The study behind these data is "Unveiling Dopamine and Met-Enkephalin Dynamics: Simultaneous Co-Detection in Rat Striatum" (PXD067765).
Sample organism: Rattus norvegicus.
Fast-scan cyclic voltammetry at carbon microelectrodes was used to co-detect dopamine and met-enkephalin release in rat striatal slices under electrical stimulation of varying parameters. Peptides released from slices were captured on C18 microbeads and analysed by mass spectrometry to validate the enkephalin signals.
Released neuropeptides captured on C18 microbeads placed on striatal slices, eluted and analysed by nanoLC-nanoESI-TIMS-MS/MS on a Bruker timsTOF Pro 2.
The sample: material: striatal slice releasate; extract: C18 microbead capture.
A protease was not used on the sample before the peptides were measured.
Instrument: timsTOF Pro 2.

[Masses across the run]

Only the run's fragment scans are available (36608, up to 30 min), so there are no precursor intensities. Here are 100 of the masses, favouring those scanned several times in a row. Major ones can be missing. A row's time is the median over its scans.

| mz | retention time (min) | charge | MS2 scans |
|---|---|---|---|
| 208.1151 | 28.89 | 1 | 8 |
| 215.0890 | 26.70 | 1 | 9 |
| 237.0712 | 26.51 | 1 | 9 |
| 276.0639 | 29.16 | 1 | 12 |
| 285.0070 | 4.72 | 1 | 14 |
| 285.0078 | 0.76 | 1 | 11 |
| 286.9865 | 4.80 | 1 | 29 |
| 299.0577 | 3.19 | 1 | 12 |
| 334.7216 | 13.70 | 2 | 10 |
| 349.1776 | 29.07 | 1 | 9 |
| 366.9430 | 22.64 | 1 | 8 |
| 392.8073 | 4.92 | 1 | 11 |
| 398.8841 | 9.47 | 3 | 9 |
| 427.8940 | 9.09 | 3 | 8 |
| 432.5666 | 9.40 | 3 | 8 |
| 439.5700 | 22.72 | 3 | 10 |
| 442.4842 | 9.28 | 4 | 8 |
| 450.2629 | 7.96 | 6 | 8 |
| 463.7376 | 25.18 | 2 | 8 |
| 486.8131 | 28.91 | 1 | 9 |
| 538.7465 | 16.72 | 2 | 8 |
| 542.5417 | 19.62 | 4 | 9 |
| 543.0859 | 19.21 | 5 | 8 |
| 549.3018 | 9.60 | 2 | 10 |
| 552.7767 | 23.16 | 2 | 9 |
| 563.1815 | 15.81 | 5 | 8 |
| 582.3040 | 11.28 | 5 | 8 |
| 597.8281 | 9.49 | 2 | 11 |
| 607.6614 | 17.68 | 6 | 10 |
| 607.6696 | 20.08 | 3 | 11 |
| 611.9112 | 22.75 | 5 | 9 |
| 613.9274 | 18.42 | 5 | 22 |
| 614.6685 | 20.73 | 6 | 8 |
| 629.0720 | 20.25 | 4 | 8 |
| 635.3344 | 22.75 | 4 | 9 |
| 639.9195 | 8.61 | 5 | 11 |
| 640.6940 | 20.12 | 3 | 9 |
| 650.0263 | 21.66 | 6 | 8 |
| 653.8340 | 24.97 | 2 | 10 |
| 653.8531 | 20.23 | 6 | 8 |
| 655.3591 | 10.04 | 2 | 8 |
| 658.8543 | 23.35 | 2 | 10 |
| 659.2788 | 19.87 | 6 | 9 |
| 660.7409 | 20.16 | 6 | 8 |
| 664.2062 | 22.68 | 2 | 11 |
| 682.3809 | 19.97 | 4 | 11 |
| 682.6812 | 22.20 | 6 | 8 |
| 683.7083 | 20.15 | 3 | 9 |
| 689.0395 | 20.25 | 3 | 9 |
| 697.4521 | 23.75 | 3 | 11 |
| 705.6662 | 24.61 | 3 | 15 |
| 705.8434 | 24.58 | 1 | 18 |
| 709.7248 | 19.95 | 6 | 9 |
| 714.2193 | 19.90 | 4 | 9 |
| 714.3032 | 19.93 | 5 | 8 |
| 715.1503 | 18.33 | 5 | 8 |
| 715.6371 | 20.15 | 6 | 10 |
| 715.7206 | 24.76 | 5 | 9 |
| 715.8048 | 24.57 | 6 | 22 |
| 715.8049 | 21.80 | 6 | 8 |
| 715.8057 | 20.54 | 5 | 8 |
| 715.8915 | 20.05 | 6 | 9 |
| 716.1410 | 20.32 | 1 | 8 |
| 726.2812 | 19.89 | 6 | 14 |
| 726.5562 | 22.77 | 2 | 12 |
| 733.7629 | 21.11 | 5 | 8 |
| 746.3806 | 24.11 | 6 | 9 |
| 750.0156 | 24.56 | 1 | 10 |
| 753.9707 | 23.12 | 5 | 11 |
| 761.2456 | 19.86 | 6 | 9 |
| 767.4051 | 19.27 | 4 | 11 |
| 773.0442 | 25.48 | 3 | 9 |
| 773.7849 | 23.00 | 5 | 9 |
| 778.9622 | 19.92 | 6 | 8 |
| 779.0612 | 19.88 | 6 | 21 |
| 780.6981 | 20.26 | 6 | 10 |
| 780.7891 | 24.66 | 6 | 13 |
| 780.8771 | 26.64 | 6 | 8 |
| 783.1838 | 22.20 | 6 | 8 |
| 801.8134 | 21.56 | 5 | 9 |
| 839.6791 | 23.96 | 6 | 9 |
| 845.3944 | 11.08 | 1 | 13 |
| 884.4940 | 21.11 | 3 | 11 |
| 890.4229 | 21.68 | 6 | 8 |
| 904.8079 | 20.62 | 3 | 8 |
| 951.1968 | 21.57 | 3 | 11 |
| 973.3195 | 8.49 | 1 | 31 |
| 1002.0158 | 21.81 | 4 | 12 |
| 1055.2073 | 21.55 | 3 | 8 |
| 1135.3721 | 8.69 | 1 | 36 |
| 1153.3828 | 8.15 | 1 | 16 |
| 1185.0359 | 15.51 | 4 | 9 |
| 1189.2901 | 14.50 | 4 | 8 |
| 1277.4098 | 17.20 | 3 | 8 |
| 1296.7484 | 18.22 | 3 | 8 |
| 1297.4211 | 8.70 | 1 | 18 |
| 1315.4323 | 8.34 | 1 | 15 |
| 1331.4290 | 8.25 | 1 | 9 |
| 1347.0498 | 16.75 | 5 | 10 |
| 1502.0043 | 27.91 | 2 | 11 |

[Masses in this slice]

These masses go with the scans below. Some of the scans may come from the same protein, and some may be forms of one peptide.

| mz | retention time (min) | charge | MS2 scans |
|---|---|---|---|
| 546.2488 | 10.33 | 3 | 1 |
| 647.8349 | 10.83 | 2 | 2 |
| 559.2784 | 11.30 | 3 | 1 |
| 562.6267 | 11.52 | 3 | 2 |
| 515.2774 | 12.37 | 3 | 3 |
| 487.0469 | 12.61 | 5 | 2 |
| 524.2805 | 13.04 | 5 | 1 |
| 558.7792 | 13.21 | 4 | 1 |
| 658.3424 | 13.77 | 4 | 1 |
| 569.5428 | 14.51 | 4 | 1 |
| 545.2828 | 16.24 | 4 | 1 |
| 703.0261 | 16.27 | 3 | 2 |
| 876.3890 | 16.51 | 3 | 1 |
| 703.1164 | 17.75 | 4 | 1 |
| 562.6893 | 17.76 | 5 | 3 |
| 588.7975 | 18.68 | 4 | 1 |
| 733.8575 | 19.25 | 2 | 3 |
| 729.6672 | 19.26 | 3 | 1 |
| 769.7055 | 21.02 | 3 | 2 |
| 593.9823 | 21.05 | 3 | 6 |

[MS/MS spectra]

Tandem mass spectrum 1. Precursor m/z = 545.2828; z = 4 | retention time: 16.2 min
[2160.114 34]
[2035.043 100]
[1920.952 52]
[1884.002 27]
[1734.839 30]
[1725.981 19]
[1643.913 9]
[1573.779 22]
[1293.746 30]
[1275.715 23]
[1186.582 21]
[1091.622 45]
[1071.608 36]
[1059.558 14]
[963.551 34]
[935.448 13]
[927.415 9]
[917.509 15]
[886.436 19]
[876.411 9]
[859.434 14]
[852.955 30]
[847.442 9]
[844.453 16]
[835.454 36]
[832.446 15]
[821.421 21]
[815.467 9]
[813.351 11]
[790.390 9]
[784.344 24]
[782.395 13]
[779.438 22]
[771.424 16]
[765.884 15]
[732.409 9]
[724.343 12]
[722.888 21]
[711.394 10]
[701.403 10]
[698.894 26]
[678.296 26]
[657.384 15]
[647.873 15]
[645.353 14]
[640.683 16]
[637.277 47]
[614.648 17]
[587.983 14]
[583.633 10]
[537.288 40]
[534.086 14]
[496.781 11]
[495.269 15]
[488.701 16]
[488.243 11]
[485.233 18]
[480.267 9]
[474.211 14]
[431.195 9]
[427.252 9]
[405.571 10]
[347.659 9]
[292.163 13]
First choice: [Acetyl]-TDSKYFTTTKKGEIFELK (prob. 99%)
Protein: AP-1 complex subunit beta-1 (Ap1b1, P52303)
Peak annotations:
b4: 474.211
b5: 637.277
y16(3+): 640.683
y13(2+): 771.424
b6: 784.344
y7: 835.454
y14-NH3(2+): 844.453
y14(2+): 852.955
b15-H2O(2+): 886.436
y8: 963.551
y9: 1091.622
y11-H2O: 1275.715
y11: 1293.746
y17: 2035.043

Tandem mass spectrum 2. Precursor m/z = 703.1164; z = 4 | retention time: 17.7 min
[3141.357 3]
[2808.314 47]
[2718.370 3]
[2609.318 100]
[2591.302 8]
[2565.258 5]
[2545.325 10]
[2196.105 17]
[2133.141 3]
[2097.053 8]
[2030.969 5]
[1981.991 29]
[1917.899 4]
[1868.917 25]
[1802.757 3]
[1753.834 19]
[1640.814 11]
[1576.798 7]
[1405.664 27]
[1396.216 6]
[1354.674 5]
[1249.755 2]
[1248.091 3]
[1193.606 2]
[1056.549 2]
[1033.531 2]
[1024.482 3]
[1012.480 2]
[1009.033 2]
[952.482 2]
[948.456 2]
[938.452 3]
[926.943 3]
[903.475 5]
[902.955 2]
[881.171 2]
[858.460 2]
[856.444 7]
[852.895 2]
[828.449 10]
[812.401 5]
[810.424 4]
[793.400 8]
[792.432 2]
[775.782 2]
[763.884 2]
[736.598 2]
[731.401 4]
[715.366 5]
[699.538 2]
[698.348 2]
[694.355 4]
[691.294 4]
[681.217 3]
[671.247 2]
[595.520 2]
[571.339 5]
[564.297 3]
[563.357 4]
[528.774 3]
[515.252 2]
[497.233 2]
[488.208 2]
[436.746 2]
First choice: TVGNNKTLLDIDNTRM[Oxidation]TLDDFRIK (prob. 90%)
Protein: Keratin, type I cytoskeletal 9 (KRT9, P35527, Homo sapiens) (or a close relative), a common contaminant
Peak annotations:
b10(2+): 528.774
y4: 563.357
b7-NH3: 698.348
b7: 715.366
y6: 793.400
b8-H2O: 810.424
y13-NH3(2+): 812.401
b8: 828.449
y23(3+): 903.475
b17(2+): 952.482
b18(2+): 1009.033
b10: 1056.549
y23(2+): 1354.674
y13-CH4SO: 1576.798
y13: 1640.814
y14: 1753.834
y15: 1868.917
y16: 1981.991
y18: 2196.105
y22-CH4SO: 2545.325
y22-H2O: 2591.302
y22: 2609.318

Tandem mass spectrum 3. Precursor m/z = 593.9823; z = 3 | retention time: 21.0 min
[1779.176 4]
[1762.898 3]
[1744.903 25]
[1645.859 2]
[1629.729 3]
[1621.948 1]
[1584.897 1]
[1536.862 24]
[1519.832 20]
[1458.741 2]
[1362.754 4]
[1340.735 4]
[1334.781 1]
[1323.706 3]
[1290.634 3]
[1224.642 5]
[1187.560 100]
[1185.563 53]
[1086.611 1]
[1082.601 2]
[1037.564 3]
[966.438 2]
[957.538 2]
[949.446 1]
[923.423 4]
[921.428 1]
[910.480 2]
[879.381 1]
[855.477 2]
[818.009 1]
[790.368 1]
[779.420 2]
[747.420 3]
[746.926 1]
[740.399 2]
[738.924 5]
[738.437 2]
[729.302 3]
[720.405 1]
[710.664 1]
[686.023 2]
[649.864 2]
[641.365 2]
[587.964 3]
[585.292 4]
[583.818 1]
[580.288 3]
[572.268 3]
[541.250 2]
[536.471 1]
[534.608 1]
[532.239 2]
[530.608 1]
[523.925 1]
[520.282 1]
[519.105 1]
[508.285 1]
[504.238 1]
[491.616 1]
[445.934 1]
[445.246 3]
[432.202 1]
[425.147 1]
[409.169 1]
First choice: none found

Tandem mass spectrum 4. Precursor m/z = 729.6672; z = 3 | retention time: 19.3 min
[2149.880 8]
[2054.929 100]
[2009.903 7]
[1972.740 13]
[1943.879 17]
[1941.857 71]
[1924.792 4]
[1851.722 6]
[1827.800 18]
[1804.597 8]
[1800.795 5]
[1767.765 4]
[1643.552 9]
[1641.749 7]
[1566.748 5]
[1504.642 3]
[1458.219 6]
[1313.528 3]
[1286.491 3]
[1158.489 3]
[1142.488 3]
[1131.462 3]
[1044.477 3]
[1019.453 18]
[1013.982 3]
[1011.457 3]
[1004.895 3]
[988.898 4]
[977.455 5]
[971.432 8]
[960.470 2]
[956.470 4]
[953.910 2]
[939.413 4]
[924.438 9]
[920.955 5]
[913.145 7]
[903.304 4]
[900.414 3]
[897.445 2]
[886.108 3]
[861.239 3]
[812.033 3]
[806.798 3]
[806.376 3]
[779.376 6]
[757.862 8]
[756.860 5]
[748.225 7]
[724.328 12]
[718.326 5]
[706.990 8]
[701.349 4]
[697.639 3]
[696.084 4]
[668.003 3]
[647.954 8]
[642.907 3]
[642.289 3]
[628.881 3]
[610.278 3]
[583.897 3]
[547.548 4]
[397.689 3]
First choice: SEGIKDFFSM[Oxidation]KPEWENLN (prob. 99%)
Protein: Solute carrier family 12 member 5 (Slc12a5, Q63633)
Peak annotations:
b13(2+): 756.860
b8: 924.438
b16(2+): 971.432
y16-NH3(2+): 977.455
b9: 1011.457
b17-NH3(2+): 1019.453
b10: 1158.489
y14: 1800.795
b15: 1827.800
b16-NH3: 1924.792
b16: 1941.857
b17: 2054.929

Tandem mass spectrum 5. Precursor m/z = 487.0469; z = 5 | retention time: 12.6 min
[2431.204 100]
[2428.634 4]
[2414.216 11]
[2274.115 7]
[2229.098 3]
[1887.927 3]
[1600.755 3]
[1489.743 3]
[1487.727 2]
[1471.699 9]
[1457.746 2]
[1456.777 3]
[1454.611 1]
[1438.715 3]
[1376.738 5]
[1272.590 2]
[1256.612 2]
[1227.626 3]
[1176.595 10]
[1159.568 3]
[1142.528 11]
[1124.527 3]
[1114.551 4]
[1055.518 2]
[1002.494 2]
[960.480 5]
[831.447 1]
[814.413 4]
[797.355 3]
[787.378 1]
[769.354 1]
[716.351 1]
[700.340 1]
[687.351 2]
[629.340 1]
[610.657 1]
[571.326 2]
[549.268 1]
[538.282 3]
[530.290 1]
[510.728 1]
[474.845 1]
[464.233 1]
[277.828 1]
First choice: NEREREIQSITDESRGSIRR (prob. 90%)
Protein: Solute carrier family 12 member 5 (Slc12a5, Q63633)
Peak annotations:
y7(3+): 277.828
b7(2+): 464.233
y9(2+): 538.282
y5-NH3: 571.326
b6-NH3: 797.355
b8: 1055.518
a9: 1114.551
b9-H2O: 1124.527
b9: 1142.528
y10-NH3: 1159.568
y10: 1176.595
y12: 1376.738
b12: 1471.699
y13-NH3: 1487.727
b13: 1600.755
prec: 2431.204

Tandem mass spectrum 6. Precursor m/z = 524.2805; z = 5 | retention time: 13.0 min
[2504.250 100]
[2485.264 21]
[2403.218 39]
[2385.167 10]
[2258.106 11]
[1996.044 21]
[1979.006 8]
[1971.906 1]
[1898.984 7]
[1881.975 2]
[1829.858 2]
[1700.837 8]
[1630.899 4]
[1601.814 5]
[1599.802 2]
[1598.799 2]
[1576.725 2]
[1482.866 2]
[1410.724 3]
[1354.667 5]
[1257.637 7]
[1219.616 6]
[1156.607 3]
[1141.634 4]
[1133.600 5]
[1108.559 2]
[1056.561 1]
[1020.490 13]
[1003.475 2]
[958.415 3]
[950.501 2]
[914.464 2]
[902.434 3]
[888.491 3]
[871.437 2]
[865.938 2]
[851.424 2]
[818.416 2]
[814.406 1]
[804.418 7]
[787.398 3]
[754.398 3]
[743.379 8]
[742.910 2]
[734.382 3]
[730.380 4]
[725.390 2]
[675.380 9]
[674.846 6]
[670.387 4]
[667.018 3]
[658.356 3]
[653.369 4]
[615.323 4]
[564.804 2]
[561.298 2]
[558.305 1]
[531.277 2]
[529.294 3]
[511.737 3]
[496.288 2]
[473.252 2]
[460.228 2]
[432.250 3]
First choice: LTKNEREREIQSITDESRGSIR (prob. 99%)
Protein: Solute carrier family 12 member 5 (Slc12a5, Q63633)
Peak annotations:
y4: 432.250
y8(2+): 460.228
y10-H2O(2+): 558.305
y6-NH3: 658.356
y12(2+): 674.846
y6: 675.380
b6-NH3: 725.390
b12-NH3(2+): 734.382
b12(2+): 742.910
y7-NH3: 787.398
y7: 804.418
b7: 871.437
y8-NH3: 902.434
y9-NH3: 1003.475
y9: 1020.490
y10: 1133.600
b9: 1156.607
y19-NH3: 2258.106
y20-H2O: 2385.167
y20: 2403.218
y21: 2504.250

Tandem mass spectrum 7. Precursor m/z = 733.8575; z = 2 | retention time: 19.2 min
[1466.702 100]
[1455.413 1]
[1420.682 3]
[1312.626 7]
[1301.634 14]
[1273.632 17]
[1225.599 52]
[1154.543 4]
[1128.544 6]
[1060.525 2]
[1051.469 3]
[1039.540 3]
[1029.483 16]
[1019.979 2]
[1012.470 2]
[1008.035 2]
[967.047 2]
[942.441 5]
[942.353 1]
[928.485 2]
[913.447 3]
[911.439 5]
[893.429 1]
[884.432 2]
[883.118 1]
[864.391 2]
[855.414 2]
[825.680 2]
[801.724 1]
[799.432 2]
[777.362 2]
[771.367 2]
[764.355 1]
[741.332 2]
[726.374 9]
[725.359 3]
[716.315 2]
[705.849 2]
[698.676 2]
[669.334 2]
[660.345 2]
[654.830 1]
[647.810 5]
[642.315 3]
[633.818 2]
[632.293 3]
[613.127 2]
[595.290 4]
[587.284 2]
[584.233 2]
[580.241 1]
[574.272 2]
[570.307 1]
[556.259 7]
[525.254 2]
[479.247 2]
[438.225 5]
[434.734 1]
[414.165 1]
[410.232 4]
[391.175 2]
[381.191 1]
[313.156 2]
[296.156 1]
First choice: GPSPVSSEGIKDFF (prob. 99%)
Protein: Solute carrier family 12 member 5 (Slc12a5, Q63633)
Peak annotations:
y2: 313.156
a5: 410.232
b5: 438.225
b6: 525.254
y4: 556.259
b13-H2O(2+): 642.315
y12-H2O(2+): 647.810
y5: 669.334
prec-NH3(2+): 725.359
y6: 726.374
b8: 741.332
y7: 855.414
b10-H2O: 893.429
b10: 911.439
y8: 942.441
y9-NH3: 1012.470
y9: 1029.483
b11: 1039.540
y10: 1128.544
b12: 1154.543
y11: 1225.599
a13: 1273.632
b13: 1301.634
y12: 1312.626
prec: 1466.702

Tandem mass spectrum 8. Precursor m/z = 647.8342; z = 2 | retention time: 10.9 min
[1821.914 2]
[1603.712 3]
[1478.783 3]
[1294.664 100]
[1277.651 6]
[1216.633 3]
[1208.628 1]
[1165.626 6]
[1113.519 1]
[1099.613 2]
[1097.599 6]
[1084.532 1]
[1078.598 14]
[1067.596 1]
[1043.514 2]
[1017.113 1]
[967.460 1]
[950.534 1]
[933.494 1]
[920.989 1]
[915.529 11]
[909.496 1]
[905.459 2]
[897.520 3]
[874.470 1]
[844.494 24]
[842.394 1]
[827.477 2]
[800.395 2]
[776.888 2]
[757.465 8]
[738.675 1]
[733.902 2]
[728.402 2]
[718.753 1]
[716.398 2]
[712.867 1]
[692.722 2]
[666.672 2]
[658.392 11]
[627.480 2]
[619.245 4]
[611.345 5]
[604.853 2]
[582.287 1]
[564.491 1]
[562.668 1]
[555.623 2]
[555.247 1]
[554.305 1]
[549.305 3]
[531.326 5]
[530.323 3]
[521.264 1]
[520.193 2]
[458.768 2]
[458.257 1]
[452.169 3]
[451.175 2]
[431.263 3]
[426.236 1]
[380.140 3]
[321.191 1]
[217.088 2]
First choice: SEYASVQVQRK (prob. 99%)
Protein: Tyrosine-protein phosphatase non-receptor type substrate 1 (Sirpa, P97710)
Peak annotations:
b2: 217.088
y5-NH3(2+): 321.191
b3: 380.140
y3: 431.263
b4: 451.175
y8(2+): 458.257
b5-H2O: 520.193
y4: 530.323
b6-H2O: 619.245
y5: 658.392
y6: 757.465
y7-NH3: 827.477
y7: 844.494
y8-H2O: 897.520
y8: 915.529
y9: 1078.598
prec: 1294.664

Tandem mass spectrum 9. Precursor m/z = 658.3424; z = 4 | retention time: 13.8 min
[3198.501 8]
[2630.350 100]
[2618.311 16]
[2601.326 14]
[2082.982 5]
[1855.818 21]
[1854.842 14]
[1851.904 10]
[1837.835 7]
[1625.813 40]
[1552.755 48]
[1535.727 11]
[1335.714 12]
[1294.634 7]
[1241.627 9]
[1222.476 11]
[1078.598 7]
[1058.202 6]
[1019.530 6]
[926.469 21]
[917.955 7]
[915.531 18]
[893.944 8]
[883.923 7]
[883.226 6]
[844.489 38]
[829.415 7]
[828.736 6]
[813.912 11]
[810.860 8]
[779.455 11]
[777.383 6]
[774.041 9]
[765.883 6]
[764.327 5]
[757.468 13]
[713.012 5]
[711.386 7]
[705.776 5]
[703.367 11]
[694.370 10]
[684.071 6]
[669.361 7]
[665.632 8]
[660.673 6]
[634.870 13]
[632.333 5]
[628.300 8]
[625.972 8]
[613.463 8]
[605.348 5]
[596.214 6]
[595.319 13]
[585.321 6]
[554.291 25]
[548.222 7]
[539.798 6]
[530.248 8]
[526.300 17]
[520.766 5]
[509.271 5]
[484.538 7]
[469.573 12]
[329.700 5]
Compared with scan 8, the neutral mass is about 1335.69 Da heavier. Recurring here: scan 8's y6, y7, y8 and y9. Shifted by that mass: that scan's b2 to 1552.755 (b14 here).
First choice: RAQPTPKPEPSFSEYASVQVQRK (prob. 99%)
Protein: Tyrosine-protein phosphatase non-receptor type substrate 1 (Sirpa, P97710)
Peak annotations:
y5(2+): 329.700
a5: 526.300
y9(2+): 539.798
internal-PSFSE: 548.222
b5: 554.291
b11(2+): 595.319
y17(3+): 660.673
b13-H2O(2+): 703.367
y6: 757.468
b7: 779.455
b22(3+): 828.736
y7: 844.489
b16(2+): 893.944
y8: 915.531
y16-NH3(2+): 917.955
y16(2+): 926.469
y9: 1078.598
y11: 1294.634
b14-NH3: 1535.727
b14: 1552.755
y14: 1625.813
y16: 1851.904
b17-H2O: 1855.818
b19-H2O: 2082.982
prec: 2630.350

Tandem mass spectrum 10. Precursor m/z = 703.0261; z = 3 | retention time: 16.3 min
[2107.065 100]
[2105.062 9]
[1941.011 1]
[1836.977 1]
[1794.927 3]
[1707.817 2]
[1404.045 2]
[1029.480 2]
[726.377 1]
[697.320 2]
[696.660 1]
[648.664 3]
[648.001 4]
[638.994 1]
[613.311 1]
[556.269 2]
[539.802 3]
Compared with scan 7, the neutral mass is about 640.36 Da heavier. Shared peaks include scan 7's y4, y6 and y9. Moved by the same mass: scan 7's b12 to 1794.927 (b18 here).
First choice: AAQKNKGPSPVSSEGIKDFF (prob. 90%)
Protein: Solute carrier family 12 member 5 (Slc12a5, Q63633)
Peak annotations:
b11(2+): 539.802
y4: 556.269
y11(2+): 613.311
y6: 726.377
y9: 1029.480
b18: 1794.927
y17: 1836.977
prec: 2107.065

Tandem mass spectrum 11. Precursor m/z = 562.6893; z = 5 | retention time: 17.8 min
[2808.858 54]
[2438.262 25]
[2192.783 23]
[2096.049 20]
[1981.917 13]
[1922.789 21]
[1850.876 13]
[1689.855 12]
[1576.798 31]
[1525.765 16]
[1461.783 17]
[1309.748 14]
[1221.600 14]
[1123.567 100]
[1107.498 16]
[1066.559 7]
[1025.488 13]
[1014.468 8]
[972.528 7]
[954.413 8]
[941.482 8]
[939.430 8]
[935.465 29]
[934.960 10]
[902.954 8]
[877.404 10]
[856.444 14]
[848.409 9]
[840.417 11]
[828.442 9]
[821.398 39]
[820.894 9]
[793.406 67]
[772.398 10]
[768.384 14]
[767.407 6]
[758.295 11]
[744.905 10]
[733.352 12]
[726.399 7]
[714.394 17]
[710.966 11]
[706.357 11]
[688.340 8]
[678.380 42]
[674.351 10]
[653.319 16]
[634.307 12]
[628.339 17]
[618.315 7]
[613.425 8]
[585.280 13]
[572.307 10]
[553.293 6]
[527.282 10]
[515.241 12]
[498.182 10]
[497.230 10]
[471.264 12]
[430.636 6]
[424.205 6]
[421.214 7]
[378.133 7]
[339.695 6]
First choice: TVGNNKTLLDIDNTRM[Oxidation]TLDDFRIK (prob. 90%)
Protein: Keratin, type I cytoskeletal 9 (KRT9, P35527, Homo sapiens) (or a close relative), a common contaminant
Peak annotations:
y5(2+): 339.695
b9(2+): 471.264
y14(3+): 585.280
b12-NH3(2+): 634.307
y5: 678.380
y11(2+): 706.357
y6: 793.406
y13(2+): 820.894
b8: 828.442
y15-CH4SO(2+): 902.954
y15(2+): 934.960
y12: 1525.765
y13-CH4SO: 1576.798
y14-CH4SO: 1689.855
y15-H2O: 1850.876
y16: 1981.917
y20: 2438.262

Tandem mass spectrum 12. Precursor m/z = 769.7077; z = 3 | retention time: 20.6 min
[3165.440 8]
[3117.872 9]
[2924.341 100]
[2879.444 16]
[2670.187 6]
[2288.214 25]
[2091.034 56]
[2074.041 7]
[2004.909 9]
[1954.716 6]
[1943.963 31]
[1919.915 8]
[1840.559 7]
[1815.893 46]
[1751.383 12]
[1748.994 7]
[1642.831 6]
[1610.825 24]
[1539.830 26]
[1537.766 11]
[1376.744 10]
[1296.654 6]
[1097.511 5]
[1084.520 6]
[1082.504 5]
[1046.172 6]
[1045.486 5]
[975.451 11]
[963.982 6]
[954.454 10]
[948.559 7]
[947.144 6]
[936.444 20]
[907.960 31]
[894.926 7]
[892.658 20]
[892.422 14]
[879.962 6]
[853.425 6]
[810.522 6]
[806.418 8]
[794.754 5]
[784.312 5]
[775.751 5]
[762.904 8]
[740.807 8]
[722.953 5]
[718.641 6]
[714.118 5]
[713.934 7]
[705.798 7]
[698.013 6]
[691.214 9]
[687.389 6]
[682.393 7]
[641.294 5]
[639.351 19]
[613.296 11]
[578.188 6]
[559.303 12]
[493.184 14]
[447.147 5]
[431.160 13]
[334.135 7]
First choice: SEFEGFSFVNSEFLKPEVKS (prob. 99%)
Protein: Protein kinase C beta type (Prkcb1, A6I8X6)
Peak annotations:
internal-FEG: 334.135
b4: 493.184
y5: 559.303
y11(2+): 639.351
y6: 687.389
b7: 784.312
y16(2+): 907.960
y17-NH3(2+): 963.982
y12: 1376.744
y14: 1610.825
y17: 1943.963
y18: 2091.034

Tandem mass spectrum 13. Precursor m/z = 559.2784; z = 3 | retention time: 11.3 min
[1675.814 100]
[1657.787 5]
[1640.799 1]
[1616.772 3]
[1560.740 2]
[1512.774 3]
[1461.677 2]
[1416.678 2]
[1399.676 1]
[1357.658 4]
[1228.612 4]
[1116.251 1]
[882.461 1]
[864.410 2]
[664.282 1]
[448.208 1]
First choice: REREIQSITDESRG (prob. 90%)
Protein: Solute carrier family 12 member 5 (Slc12a5, Q63633)
Peak annotations:
y4: 448.208
y6: 664.282
b10: 1228.612
b11: 1357.658
prec: 1675.814

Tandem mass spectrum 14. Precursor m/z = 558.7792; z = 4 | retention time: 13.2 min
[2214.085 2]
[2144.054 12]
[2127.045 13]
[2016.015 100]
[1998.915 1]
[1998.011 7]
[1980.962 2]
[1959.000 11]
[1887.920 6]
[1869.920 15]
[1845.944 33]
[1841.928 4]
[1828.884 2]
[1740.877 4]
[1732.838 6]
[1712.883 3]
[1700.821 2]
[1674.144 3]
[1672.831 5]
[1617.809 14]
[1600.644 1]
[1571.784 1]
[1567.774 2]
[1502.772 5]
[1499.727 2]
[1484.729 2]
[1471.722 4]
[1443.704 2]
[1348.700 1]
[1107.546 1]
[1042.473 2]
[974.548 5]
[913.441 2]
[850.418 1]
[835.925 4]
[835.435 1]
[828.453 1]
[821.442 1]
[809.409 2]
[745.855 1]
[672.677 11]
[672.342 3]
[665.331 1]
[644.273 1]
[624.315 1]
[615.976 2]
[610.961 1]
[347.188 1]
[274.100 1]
First choice: SEGILDDRNEEKRITEAEK (prob. 99%)
Protein: Ezrin (Ezr, P31977)
Peak annotations:
b3: 274.100
y3: 347.188
y15(3+): 615.976
y11-NH3(2+): 665.331
y6-H2O: 672.342
y17(3+): 672.677
y13(2+): 809.409
y7-H2O: 828.453
y8: 974.548
y12: 1502.772
y13: 1617.809
y14: 1732.838
y15-NH3: 1828.884
y15: 1845.944
y16: 1959.000
y17-H2O: 1998.011
y17: 2016.015
y18-H2O: 2127.045

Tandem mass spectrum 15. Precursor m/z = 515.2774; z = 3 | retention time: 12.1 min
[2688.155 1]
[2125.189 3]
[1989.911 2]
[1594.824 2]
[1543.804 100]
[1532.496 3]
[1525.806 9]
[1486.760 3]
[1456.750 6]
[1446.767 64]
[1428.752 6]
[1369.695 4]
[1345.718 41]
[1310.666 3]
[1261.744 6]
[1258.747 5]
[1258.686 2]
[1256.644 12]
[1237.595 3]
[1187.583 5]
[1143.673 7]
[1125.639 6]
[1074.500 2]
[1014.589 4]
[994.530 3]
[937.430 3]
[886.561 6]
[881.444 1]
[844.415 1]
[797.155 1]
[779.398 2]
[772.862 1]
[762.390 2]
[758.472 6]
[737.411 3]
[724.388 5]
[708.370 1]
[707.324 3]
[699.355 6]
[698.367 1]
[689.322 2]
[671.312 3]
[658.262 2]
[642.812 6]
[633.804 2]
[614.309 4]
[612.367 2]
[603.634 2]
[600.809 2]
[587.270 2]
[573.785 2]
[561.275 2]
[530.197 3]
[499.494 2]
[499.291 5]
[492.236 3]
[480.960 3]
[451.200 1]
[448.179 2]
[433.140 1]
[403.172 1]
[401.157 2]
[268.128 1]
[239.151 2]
First choice: PTSDEQKKQEILK (prob. 99%)
Protein: Nuclear migration protein nudC (Nudc, Q63525)
Peak annotations:
b3-H2O: 268.128
b4: 401.157
y8-NH3(2+): 499.291
b5: 530.197
y5-H2O: 612.367
b11-H2O(2+): 633.804
b11(2+): 642.812
b6: 658.262
b12(2+): 699.355
y6: 758.472
y7: 886.561
y9-H2O: 1125.639
y9: 1143.673
y10: 1258.686
y11: 1345.718
y12-H2O: 1428.752
y12: 1446.767
prec: 1543.804

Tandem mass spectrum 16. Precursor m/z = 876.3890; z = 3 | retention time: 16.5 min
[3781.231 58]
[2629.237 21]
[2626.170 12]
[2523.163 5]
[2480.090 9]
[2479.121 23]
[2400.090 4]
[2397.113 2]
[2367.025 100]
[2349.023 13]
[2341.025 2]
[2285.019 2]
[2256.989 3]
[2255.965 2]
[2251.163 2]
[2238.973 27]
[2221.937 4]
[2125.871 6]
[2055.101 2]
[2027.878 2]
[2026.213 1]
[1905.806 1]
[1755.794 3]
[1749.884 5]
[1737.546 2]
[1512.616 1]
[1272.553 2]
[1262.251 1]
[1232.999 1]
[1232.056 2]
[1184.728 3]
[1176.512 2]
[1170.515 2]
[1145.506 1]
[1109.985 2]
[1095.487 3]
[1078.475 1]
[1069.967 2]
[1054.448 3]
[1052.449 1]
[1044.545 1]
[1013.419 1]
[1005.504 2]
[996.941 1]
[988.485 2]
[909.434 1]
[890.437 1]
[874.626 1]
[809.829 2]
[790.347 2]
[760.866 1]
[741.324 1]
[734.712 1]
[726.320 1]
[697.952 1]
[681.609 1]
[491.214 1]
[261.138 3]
First choice: EVISDEHGIDPTGTYHGDSDLQLE (prob. 90%)
Protein: Tubulin beta-4B chain (Tubb4b, Q6P9T8)
Peak annotations:
y2: 261.138
b14(2+): 726.320
y17(2+): 909.434
b19-H2O(2+): 996.941
y9: 1013.419
b20-H2O(2+): 1054.448
b10: 1095.487
y10: 1176.512
b23-NH3(2+): 1232.056
b18-H2O: 1905.806
b20: 2125.871
b21: 2238.973
b22-H2O: 2349.023
b22: 2367.025
b23: 2480.090

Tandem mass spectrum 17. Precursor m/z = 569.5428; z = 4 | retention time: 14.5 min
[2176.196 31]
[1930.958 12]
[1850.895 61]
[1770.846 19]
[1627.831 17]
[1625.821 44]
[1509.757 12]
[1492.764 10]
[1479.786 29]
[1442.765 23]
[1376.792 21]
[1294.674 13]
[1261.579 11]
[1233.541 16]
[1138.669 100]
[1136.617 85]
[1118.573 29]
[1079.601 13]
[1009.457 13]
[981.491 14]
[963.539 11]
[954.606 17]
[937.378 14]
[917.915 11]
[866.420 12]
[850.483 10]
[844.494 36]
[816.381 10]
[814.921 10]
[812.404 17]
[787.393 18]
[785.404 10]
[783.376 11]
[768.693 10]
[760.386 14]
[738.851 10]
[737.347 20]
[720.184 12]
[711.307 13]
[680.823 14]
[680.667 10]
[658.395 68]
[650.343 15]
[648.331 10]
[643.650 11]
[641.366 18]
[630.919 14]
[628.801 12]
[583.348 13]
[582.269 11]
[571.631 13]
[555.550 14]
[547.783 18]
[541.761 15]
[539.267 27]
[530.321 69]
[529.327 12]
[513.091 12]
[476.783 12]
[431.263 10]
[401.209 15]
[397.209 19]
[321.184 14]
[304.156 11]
Relative to scan 8, the neutral mass is about 980.49 Da heavier. Shared peaks include scan 8's y3, y4, y5 and y7.
First choice: PTPKPEPSFSEYASVQVQRK (prob. 90%)
Protein: Tyrosine-protein phosphatase non-receptor type substrate 1 (Sirpa, P97710)
Peak annotations:
y5-NH3(2+): 321.184
y3: 431.263
y4: 530.321
y5-NH3: 641.366
b6: 650.343
y5: 658.395
b12(2+): 680.823
y7: 844.494
b9: 981.491
y11: 1294.674
y14: 1625.821

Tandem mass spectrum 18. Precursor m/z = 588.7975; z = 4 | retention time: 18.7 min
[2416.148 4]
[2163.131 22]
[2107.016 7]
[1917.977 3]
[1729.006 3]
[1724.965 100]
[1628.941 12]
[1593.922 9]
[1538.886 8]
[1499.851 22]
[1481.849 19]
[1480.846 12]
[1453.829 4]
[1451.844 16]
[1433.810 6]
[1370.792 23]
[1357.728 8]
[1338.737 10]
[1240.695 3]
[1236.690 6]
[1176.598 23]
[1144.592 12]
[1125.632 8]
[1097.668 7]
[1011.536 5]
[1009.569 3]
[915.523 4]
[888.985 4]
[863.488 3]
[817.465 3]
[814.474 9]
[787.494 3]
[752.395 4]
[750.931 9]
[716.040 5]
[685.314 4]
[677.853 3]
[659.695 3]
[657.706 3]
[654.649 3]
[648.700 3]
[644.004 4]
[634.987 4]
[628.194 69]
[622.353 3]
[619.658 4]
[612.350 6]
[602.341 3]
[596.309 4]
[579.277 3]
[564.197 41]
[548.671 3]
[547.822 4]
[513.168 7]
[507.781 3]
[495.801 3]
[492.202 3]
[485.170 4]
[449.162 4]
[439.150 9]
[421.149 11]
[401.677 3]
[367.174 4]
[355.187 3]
First choice: [Acetyl]-M[Oxidation]EGHDPKEPEQLRKLFIGGL (prob. 90%)
Protein: Heterogeneous nuclear ribonucleoprotein A3-like (LOC120096281, A0ABK0LMP4)
Peak annotations:
internal-PKE: 355.187
internal-EGHD: 439.150
a4: 485.170
b4: 513.168
b5-CH4SO: 564.197
b5: 628.194
y17(3+): 659.695
y14(2+): 814.474
prec(2+): 1176.598
y12: 1370.792
y13-H2O: 1481.849
y13: 1499.851
y15: 1724.965
b17: 2107.016
y19: 2163.131

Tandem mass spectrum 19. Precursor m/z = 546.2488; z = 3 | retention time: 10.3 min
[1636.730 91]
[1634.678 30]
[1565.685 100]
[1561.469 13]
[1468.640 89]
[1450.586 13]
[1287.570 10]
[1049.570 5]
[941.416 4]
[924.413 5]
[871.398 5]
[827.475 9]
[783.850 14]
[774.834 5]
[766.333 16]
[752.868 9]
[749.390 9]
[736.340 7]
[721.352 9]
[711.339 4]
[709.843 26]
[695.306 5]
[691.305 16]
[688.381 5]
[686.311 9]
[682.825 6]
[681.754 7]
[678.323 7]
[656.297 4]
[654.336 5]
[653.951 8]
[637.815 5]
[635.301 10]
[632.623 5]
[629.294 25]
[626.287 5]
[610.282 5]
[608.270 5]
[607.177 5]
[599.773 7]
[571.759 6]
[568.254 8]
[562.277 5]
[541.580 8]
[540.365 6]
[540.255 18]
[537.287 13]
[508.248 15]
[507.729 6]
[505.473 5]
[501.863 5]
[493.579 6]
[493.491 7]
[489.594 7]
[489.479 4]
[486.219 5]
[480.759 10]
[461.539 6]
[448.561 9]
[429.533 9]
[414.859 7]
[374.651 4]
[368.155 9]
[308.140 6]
First choice: APSPRSEESQEKEY (prob. 90%)
Protein: Secretogranin-1 (Chgb, O35314)
Peak annotations:
y4: 568.254
internal-PRSEES: 686.311
y11(2+): 691.305
y13-NH3(2+): 774.834
b9: 941.416
y12: 1468.640
y13: 1565.685
prec: 1636.730

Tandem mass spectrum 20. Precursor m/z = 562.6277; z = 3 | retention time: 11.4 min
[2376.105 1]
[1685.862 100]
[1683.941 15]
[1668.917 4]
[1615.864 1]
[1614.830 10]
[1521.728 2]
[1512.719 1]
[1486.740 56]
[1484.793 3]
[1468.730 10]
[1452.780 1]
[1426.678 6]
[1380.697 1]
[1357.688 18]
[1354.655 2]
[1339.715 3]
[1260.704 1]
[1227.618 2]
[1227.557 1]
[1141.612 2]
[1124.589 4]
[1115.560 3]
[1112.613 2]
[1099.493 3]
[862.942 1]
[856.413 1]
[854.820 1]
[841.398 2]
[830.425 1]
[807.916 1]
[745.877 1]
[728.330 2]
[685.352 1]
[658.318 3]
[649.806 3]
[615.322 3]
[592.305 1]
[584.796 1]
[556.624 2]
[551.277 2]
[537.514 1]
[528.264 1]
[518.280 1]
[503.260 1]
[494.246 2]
First choice: AKEELERQAQDQIK (prob. 99%)
Protein: Ezrin (Ezr, P31977)
Peak annotations:
b9(2+): 528.264
prec-H2O(3+): 556.624
b10(2+): 592.305
b11(2+): 649.806
y6-NH3: 685.352
y13(2+): 807.916
y7: 830.425
y9: 1115.560
y11-H2O: 1339.715
y11: 1357.688
b12: 1426.678
y12-H2O: 1468.730
y12: 1486.740
b13-H2O: 1521.728
y13: 1614.830
prec: 1685.862

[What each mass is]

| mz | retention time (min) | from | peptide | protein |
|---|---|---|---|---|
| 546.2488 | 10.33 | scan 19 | APSPRSEESQEKEY | Chgb |
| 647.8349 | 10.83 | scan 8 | SEYASVQVQRK | Sirpa |
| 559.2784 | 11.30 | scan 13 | REREIQSITDESRG | Slc12a5 |
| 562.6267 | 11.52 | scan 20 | AKEELERQAQDQIK | Ezr |
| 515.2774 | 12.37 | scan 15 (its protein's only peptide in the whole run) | PTSDEQKKQEILK | Nudc (rests on one peptide) |
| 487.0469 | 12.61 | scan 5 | NEREREIQSITDESRGSIRR | Slc12a5 |
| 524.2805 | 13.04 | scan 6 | LTKNEREREIQSITDESRGSIR | Slc12a5 |
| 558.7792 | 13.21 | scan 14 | SEGILDDRNEEKRITEAEK | Ezr |
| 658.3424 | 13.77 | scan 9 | RAQPTPKPEPSFSEYASVQVQRK | Sirpa |
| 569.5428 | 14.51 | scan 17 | PTPKPEPSFSEYASVQVQRK | Sirpa |
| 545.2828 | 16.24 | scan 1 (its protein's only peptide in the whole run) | [Acetyl]-TDSKYFTTTKKGEIFELK | Ap1b1 (rests on one peptide) |
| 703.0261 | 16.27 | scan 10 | AAQKNKGPSPVSSEGIKDFF | Slc12a5 |
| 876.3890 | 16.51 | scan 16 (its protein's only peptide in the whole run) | EVISDEHGIDPTGTYHGDSDLQLE | Tubb4b (rests on one peptide) |
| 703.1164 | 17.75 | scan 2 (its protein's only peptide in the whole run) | TVGNNKTLLDIDNTRM[Oxidation]TLDDFRIK | KRT9 of Homo sapiens (or a close relative), a contaminant (rests on one peptide) |
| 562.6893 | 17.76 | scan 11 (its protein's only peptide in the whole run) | TVGNNKTLLDIDNTRM[Oxidation]TLDDFRIK | KRT9 of Homo sapiens (or a close relative), a contaminant (rests on one peptide) |
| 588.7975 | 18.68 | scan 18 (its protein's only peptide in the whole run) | [Acetyl]-M[Oxidation]EGHDPKEPEQLRKLFIGGL | Heterogeneous nuclear ribonucleoprotein A3-like (A0ABK0LMP4) (rests on one peptide) |
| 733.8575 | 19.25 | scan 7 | GPSPVSSEGIKDFF | Slc12a5 |
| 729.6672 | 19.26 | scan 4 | SEGIKDFFSM[Oxidation]KPEWENLN | Slc12a5 |
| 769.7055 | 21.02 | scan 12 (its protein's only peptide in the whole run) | SEFEGFSFVNSEFLKPEVKS | Prkcb1 (rests on one peptide) |
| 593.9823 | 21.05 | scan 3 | unknown | - |

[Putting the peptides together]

- Scans 4, 5, 6, 7, 10 and 13: 6 peptides of Solute carrier family 12 member 5 (Slc12a5, Q63633). These scans cover residues 944-966 and 1037-1066 of its 1139 residues.
- Scans 8, 9 and 17: 3 peptides of Tyrosine-protein phosphatase non-receptor type substrate 1 (Sirpa, P97710). These scans cover residues 487-509 of its 509 residues.
- Scans 14 and 20: 2 peptides of Ezrin (Ezr, P31977). These scans cover residues 399-412 and 505-523 of its 586 residues.